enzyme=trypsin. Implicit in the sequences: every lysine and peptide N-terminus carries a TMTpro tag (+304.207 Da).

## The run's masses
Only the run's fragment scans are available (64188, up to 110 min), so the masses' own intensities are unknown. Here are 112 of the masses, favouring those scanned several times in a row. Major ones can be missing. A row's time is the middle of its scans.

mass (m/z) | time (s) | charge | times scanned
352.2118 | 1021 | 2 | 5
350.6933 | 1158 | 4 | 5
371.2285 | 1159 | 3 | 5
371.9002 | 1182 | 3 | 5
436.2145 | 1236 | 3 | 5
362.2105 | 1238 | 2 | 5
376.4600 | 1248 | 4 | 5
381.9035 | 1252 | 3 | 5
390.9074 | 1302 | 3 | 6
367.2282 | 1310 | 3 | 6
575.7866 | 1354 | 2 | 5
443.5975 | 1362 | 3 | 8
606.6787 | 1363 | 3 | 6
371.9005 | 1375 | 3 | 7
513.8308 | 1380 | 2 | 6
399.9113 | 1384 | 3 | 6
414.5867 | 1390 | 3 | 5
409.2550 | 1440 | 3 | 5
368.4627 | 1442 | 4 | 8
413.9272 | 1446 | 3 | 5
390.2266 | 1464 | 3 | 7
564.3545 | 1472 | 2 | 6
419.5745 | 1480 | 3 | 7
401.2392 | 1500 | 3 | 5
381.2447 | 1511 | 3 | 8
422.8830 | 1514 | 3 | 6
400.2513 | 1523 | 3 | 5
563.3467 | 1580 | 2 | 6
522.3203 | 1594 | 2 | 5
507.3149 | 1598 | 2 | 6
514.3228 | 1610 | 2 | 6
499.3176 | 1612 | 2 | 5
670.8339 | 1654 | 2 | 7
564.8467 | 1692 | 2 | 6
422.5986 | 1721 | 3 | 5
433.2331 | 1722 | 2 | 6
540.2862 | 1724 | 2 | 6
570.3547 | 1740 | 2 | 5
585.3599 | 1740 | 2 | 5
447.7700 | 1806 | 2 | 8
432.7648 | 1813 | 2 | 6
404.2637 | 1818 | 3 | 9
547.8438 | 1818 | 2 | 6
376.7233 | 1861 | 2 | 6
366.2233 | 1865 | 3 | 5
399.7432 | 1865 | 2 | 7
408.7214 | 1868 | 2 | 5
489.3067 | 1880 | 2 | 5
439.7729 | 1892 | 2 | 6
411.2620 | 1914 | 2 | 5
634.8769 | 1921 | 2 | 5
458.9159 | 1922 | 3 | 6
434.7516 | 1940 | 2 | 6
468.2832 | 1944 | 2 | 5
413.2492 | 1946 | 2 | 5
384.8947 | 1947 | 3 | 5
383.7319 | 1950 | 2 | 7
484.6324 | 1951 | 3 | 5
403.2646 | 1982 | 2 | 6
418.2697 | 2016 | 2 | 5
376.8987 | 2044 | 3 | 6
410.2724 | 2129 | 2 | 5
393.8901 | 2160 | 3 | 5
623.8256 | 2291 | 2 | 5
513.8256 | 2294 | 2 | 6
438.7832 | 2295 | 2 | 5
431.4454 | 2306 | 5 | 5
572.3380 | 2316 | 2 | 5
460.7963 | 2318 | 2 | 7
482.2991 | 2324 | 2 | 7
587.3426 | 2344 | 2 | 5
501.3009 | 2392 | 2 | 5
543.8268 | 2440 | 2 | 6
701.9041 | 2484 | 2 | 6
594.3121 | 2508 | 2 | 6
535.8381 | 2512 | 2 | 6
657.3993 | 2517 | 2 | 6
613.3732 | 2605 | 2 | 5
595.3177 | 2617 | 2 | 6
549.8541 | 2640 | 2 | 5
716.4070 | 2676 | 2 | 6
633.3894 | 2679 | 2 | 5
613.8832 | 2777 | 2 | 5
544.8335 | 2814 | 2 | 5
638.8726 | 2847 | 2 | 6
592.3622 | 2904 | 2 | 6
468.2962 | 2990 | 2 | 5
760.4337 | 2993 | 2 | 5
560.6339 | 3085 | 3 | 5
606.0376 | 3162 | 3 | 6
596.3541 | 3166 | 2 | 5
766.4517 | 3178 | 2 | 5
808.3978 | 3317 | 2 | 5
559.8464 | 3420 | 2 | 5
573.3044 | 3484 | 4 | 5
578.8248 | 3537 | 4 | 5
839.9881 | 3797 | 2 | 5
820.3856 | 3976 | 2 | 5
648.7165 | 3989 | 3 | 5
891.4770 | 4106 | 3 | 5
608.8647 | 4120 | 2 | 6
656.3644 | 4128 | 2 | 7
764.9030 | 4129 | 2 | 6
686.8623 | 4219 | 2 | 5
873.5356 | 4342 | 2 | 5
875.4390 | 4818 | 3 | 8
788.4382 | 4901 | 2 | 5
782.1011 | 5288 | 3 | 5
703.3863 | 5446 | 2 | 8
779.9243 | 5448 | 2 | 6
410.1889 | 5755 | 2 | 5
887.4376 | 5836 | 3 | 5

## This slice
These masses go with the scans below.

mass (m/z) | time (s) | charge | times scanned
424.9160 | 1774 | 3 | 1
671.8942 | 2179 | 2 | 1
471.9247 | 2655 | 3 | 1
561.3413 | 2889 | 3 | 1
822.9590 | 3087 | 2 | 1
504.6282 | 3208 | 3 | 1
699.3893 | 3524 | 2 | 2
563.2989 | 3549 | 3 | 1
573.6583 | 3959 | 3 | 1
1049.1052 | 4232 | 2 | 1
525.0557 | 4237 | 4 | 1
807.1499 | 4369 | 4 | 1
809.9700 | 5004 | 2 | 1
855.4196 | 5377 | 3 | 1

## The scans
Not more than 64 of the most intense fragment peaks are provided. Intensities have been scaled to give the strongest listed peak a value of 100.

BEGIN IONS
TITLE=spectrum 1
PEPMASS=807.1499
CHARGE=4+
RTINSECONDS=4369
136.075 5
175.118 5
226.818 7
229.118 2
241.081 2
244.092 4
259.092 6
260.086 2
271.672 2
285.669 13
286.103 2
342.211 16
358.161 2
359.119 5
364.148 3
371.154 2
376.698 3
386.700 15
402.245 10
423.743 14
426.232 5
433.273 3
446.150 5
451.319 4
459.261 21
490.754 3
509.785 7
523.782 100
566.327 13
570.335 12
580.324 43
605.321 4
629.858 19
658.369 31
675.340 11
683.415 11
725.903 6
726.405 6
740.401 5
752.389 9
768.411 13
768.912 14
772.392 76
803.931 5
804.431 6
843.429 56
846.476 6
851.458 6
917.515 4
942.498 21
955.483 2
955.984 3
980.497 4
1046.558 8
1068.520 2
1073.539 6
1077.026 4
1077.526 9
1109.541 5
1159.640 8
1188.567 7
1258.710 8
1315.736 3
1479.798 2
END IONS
Call: GAHIYAEIVGYGATSDGADMVAPSGEGAVR
Assignment confidence: confident, 99%
Peak labels: y1 = 175.12; y4 = 402.25; y7 = 675.34; y8 = 772.39; y8 2+ = 386.70; y9 = 843.43; y10 = 942.50; y11 = 1073.54; y12 = 1188.57; b2 = 433.27; b3 = 570.34; b3 2+ = 285.67; b4 = 683.42; b4 2+ = 342.21; b5 = 846.48; b5 2+ = 423.74; b6 = 917.52; b6 2+ = 459.26; b7 = 1046.56; b7 2+ = 523.78; b8 = 1159.64; b8 2+ = 580.32; b9 = 1258.71; b9 2+ = 629.86; b10 = 1315.74; b10 2+ = 658.37; b12 2+ = 768.41; b13 2+ = 803.93; b16 2+ = 955.48; b19 2+ = 1077.03; internal DGA = 244.09; internal SDG = 260.09; internal DGAD = 359.12; internal YAE = 364.15; internal PSGE = 371.15; imm(Y) = 136.08; b12 2+ isotope = 768.91; b13 2+ isotope = 804.43; b16 2+ isotope = 955.98; b19 2+ isotope = 1077.53

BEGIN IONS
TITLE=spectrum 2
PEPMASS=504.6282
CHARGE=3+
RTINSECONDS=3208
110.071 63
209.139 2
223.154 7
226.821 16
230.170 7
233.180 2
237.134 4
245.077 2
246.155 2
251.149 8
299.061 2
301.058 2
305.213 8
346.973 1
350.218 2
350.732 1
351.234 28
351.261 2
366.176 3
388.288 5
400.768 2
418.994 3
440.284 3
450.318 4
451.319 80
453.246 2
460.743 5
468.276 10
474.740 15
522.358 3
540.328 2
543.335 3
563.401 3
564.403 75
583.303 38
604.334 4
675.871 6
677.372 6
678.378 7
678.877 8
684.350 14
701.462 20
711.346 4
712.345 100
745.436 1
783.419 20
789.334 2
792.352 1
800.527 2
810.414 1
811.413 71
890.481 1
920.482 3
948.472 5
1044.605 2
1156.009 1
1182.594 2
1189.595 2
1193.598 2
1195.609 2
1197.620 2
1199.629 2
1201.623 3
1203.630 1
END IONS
Call: YDEVHLK
Assignment confidence: confident, 99%
Peak labels: y1 = 451.32; y2 = 564.40; y3 = 701.46; y3 2+ = 351.23; y4 = 800.53; y4 2+ = 400.77; y6 = 1044.61; b1 = 468.28; b2 = 583.30; b3 = 712.35; b4 = 811.41; b5 = 948.47; b5 2+ = 474.74; a1 = 440.28; a3 = 684.35; a4 = 783.42; a5 = 920.48; internal VH-CO = 209.14; internal HL-CO = 223.15; internal VH = 237.13; internal DE = 245.08; internal HL = 251.15; internal VHL = 350.22; internal EVH = 366.18; imm(H) = 110.07; intact tag = 305.21

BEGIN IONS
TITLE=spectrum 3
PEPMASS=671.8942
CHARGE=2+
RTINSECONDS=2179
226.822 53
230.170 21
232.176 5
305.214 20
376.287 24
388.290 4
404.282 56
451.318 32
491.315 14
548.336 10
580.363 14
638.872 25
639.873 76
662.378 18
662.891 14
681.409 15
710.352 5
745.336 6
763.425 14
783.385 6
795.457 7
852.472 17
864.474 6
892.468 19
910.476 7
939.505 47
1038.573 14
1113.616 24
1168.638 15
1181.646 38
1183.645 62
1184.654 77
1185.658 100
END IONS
Call: VSGNTEK
Assignment confidence: confident, 99%
Peak labels: y1 = 451.32; y2 = 580.36; y3 = 681.41; y4 = 795.46; y5 = 852.47; y6 = 939.51; b1 = 404.28; b2 = 491.32; b3 = 548.34; b4 = 662.38; b5 = 763.43; b6 = 892.47; a1 = 376.29; a6 = 864.47; parent-H2O 2+ = 662.89; intact tag = 305.21

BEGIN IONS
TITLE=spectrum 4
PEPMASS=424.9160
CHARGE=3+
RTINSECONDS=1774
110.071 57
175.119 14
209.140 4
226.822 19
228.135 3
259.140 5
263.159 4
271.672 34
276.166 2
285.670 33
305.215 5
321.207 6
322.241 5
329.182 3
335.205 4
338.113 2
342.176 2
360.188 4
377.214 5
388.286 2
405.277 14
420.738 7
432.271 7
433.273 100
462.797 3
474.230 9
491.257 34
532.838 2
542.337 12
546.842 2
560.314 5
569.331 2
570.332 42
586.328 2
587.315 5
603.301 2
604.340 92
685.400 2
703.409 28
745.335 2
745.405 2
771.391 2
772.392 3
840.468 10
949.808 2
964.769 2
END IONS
Call: QHVLNTTR
Assignment confidence: confident, 99%
Peak labels: y1 = 175.12; y2 = 276.17; y3 = 377.21; y4 = 491.26; y5 = 604.34; y6 = 703.41; y7 = 840.47; y7 2+ = 420.74; b1 = 433.27; b2 = 570.33; b2 2+ = 285.67; b3 2+ = 335.21; y2-NH3 = 259.14; y3-NH3 = 360.19; y4-NH3 = 474.23; y5-H2O = 586.33; y5-NH3 = 587.32; y6-H2O = 685.40; a1 = 405.28; a2 = 542.34; internal LN = 228.14; internal LNT = 329.18; imm(H) = 110.07; intact tag = 305.22

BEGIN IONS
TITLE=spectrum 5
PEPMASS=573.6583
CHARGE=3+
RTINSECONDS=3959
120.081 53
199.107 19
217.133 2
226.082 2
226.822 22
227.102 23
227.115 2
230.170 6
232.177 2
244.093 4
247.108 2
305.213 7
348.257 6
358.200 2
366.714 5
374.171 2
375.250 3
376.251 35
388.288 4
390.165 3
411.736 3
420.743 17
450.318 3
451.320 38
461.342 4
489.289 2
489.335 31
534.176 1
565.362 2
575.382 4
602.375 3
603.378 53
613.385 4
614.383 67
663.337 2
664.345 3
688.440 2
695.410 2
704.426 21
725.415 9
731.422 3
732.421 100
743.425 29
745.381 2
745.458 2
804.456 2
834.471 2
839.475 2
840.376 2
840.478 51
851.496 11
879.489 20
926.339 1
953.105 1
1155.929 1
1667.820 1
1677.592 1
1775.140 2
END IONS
Call: AINEFPEYK
Assignment confidence: confident, 99%
Peak labels: y1 = 451.32; y2 = 614.38; y3 = 743.43; y4 = 840.48; y4 2+ = 420.74; b1 = 376.25; b2 = 489.34; b3 = 603.38; b4 = 732.42; b5 = 879.49; y3-H2O = 725.42; y4-H2O 2+ = 411.74; a1 = 348.26; a2 = 461.34; a3 = 575.38; a4 = 704.43; a5 = 851.50; internal PE-CO = 199.11; internal NE-H2O = 226.08; internal PE = 227.10; internal NE = 244.09; internal EFP = 374.17; internal PEY = 390.17; imm(F) = 120.08; intact tag = 305.21

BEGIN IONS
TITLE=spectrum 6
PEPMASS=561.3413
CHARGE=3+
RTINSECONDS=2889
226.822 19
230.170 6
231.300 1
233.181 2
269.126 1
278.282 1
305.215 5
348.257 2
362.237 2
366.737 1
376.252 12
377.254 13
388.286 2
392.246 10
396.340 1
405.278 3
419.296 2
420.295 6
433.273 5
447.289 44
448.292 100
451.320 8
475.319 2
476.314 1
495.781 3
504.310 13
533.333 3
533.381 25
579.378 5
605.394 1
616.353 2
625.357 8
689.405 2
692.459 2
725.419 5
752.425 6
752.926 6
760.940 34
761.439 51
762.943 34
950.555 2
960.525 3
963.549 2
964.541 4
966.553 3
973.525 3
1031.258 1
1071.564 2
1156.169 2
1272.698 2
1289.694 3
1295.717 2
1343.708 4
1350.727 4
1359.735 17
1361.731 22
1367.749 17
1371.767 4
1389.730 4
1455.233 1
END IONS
Call: GLTREELQK
Assignment confidence: fairly confident, 90%
Peak labels: y1 = 451.32; y2 = 579.38; y3 = 692.46; y5 = 950.56; b1 = 362.24; b2 = 475.32; b4 2+ = 366.74; b6 2+ = 495.78; b8 2+ = 616.35; b6-NH3 = 973.53; intact tag = 305.22

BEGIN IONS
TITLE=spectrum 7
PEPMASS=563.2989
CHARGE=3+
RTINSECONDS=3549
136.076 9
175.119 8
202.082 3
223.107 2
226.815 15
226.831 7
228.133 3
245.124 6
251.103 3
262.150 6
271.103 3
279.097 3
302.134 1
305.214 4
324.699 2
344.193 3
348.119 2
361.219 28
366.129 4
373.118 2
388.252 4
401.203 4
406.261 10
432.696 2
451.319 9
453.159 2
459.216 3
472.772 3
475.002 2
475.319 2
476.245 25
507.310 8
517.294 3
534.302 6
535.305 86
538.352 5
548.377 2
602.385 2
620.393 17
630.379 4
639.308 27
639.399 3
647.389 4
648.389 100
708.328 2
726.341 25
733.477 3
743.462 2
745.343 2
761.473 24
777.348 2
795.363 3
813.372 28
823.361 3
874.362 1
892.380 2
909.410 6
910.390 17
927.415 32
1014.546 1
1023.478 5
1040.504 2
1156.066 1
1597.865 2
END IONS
Call: TELLNSSYDVSR
Assignment confidence: confident, 99%
Peak labels: y1 = 175.12; y2 = 262.15; y3 = 361.22; y4 = 476.25; y5 = 639.31; y6 = 726.34; y7 = 813.37; y8 = 927.42; y9 = 1040.50; b1 = 406.26; b2 = 535.31; b3 = 648.39; b4 = 761.47; y2-NH3 = 245.12; y3-NH3 = 344.19; y4-NH3 = 459.22; y6-H2O = 708.33; y7-H2O = 795.36; y8-H2O = 909.41; y8-NH3 = 910.39; y9-NH3 = 1023.48; b2-H2O = 517.29; b3-H2O = 630.38; b4-H2O = 743.46; a2 = 507.31; a3 = 620.39; a4 = 733.48; internal NS = 202.08; internal SY-CO = 223.11; internal LN = 228.13; internal SY = 251.10; internal YD = 279.10; internal DVS = 302.13; internal SYD-H2O = 348.12; internal SYD = 366.13; internal SSYD = 453.16; imm(Y) = 136.08; intact tag = 305.21

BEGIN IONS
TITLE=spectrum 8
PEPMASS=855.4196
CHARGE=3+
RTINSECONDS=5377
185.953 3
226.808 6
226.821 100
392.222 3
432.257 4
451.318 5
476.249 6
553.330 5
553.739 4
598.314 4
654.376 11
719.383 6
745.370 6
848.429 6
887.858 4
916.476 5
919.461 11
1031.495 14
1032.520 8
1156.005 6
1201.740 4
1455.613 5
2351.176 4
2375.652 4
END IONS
Call: FTTFDDVDDATIAEWTGLSR
Assignment confidence: fairly confident, 90%
Peak labels: y4 = 432.26; y6 = 719.38; y7 = 848.43; y8 = 919.46; b2 = 553.33; b3 = 654.38; b5 = 916.48; b6 = 1031.50

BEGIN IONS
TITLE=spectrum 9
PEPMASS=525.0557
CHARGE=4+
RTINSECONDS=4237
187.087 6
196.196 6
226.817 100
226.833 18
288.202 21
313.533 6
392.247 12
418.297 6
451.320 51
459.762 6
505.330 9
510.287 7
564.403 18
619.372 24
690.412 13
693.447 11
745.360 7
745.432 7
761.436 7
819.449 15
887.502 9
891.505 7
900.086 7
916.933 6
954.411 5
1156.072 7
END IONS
Call: SINAEVTNSAIELK
Assignment confidence: confident, 99%
Peak labels: y1 = 451.32; y2 = 564.40; y3 = 693.45; b1 = 392.25; b2 = 505.33; b3 = 619.37; b4 = 690.41; b5 = 819.45

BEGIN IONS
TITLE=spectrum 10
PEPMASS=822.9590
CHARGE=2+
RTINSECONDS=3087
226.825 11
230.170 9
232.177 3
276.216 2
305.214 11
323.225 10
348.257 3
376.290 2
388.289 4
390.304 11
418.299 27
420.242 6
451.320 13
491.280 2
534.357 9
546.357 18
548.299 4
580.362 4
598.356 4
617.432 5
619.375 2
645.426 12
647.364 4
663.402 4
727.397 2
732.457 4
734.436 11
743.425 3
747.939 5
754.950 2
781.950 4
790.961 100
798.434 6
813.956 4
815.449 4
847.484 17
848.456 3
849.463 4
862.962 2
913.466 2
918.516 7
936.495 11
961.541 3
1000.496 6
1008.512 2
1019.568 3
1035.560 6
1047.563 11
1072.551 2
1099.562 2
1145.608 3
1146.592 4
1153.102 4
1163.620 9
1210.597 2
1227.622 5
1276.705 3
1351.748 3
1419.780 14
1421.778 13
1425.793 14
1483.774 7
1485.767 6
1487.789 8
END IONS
Call: IQVSDAEM(+15.99)K
Assignment confidence: confident, 99%
Peak labels: y1 = 451.32; y2 = 598.36; y3 = 727.40; y4 = 798.43; y5 = 913.47; y6 = 1000.50; y7 = 1099.56; y8 = 1227.62; b1 = 418.30; b2 = 546.36; b3 = 645.43; b4 = 732.46; b5 = 847.48; b6 = 918.52; b7 = 1047.56; y2-CH4SO = 534.36; y3-CH4SO = 663.40; y4-CH4SO = 734.44; y5-CH4SO = 849.46; y6-CH4SO = 936.50; y7-CH4SO = 1035.56; y8-CH4SO = 1163.62; y8-NH3 = 1210.60; a1 = 390.30; a3 = 617.43; a7 = 1019.57; parent-CH4SO 2+ = 790.96; parent-H2O 2+ = 813.96; intact tag = 305.21

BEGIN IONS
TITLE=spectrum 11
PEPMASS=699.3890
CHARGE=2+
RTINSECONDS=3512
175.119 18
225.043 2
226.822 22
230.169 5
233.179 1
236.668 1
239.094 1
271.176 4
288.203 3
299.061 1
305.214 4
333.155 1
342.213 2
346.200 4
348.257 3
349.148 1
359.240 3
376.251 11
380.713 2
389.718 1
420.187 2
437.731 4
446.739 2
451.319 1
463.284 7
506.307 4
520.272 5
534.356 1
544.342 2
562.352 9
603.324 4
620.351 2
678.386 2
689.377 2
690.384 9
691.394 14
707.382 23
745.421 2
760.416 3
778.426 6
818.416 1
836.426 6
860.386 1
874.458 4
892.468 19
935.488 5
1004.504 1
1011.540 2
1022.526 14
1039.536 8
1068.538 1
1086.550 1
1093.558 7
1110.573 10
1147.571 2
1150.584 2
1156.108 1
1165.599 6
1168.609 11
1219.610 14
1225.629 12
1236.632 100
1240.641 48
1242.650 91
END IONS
Call: ASVESNFALR
Assignment confidence: confident, 99%
Peak labels: y1 = 175.12; y2 = 288.20; y3 = 359.24; y4 = 506.31; y5 = 620.35; y6 = 707.38; y7 = 836.43; y8 = 935.49; y9 = 1022.53; b1 = 376.25; b2 = 463.28; b3 = 562.35; b4 = 691.39; b5 = 778.43; b6 = 892.47; b7 = 1039.54; b8 = 1110.57; y2-NH3 = 271.18; y3-NH3 = 342.21; y5-NH3 = 603.32; y6-H2O = 689.38; y7-H2O = 818.42; b3-H2O = 544.34; b5-H2O = 760.42; b6-H2O = 874.46; a1 = 348.26; a3 = 534.36; a7 = 1011.54; parent-H2O 2+ = 690.38; internal NFA = 333.16; internal SNF = 349.15; internal SNFA = 420.19; intact tag = 305.21

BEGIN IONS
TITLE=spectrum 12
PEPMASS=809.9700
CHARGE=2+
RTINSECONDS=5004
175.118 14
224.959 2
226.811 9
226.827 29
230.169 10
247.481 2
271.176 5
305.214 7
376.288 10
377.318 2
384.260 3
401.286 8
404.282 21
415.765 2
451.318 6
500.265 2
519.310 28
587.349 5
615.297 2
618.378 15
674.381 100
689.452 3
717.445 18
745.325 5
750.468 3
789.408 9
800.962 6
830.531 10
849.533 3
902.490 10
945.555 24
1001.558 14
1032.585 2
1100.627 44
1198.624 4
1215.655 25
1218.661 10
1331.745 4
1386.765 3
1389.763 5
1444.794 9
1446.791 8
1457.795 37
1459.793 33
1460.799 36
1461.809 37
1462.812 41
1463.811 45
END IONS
Call: VDVVLDSGELLR
Assignment confidence: confident, 99%
Peak labels: y1 = 175.12; y3 = 401.29; y5 = 587.35; y6 = 674.38; y7 = 789.41; y8 = 902.49; y9 = 1001.56; y10 = 1100.63; y11 = 1215.66; b1 = 404.28; b2 = 519.31; b3 = 618.38; b4 = 717.45; b5 = 830.53; b6 = 945.56; b7 = 1032.59; b9 = 1218.66; b10 = 1331.75; y2-NH3 = 271.18; y3-NH3 = 384.26; y11-NH3 = 1198.62; a1 = 376.29; a4 = 689.45; parent-H2O 2+ = 800.96; intact tag = 305.21

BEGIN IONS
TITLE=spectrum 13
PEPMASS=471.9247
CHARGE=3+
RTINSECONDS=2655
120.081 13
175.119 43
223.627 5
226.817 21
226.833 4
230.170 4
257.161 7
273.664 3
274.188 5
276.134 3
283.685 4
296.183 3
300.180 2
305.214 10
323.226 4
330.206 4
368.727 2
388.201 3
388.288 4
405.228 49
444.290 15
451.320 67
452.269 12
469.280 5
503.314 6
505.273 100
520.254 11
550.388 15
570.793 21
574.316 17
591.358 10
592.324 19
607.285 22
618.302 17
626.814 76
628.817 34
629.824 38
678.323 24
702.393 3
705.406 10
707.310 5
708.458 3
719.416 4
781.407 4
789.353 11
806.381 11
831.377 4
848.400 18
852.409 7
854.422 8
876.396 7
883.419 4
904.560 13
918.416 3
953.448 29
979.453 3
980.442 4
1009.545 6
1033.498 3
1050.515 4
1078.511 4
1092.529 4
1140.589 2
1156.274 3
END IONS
Call: RFQASDMVR
Assignment confidence: confident, 99%
Peak labels: y1 = 175.12; y2 = 274.19; y3 = 405.23; y4 = 520.25; y5 = 607.29; y6 = 678.32; y7 = 806.38; y8 = 953.45; b3 2+ = 368.73; b6 = 1009.55; b6 2+ = 505.27; b7 2+ = 570.79; y2-NH3 = 257.16; y3-NH3 = 388.20; y7-NH3 = 789.35; b2-NH3 = 591.36; b2-NH3 2+ = 296.18; b3-NH3 = 719.42; internal FQ = 276.13; imm(F) = 120.08; intact tag = 305.21

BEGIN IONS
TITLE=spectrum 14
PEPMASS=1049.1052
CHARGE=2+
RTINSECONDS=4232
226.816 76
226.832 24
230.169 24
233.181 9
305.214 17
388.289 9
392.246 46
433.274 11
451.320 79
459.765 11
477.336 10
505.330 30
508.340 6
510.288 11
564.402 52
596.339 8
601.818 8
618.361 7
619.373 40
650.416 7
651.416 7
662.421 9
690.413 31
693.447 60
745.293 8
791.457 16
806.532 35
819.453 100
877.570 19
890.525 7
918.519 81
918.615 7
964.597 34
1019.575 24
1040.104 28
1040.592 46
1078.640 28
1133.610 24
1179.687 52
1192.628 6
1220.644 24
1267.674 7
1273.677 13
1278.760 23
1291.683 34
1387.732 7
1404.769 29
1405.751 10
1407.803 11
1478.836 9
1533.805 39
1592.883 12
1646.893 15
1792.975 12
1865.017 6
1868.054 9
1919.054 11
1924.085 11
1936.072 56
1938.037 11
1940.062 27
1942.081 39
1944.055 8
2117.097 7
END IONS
The same neutral mass as scan 9, at another charge and at about the same time. The peaks in common include that scan's b1, b2, b3, b4, b5, y1, y2 and y3.
Call: SINAEVTNSAIELK
Assignment confidence: confident, 99%
Peak labels: y1 = 451.32; y2 = 564.40; y3 = 693.45; y4 = 806.53; y5 = 877.57; y6 = 964.60; y7 = 1078.64; y8 = 1179.69; y9 = 1278.76; y10 = 1407.80; y11 = 1478.84; y12 = 1592.88; b1 = 392.25; b2 = 505.33; b3 = 619.37; b4 = 690.41; b5 = 819.45; b6 = 918.52; b7 = 1019.58; b8 = 1133.61; b9 = 1220.64; b10 = 1291.68; b11 = 1404.77; b12 = 1533.81; b13 = 1646.89; b10-H2O = 1273.68; b11-NH3 = 1387.73; a2 = 477.34; a5 = 791.46; a6 = 890.53; parent-H2O 2+ = 1040.10; parent-NH3 2+ = 1040.59; intact tag = 305.21

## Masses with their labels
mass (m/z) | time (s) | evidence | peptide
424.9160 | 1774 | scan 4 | QHVLNTTR
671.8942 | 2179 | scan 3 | VSGNTEK
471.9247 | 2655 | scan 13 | RFQASDMVR
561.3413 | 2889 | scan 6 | GLTREELQK
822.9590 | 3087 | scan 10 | IQVSDAEM(+15.99)K
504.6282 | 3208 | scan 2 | YDEVHLK
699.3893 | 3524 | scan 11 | ASVESNFALR
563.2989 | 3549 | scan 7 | TELLNSSYDVSR
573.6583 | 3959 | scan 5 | AINEFPEYK
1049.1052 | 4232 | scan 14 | SINAEVTNSAIELK
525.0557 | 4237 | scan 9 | SINAEVTNSAIELK
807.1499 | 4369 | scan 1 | GAHIYAEIVGYGATSDGADMVAPSGEGAVR
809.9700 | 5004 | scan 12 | VDVVLDSGELLR
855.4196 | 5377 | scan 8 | FTTFDDVDDATIAEWTGLSR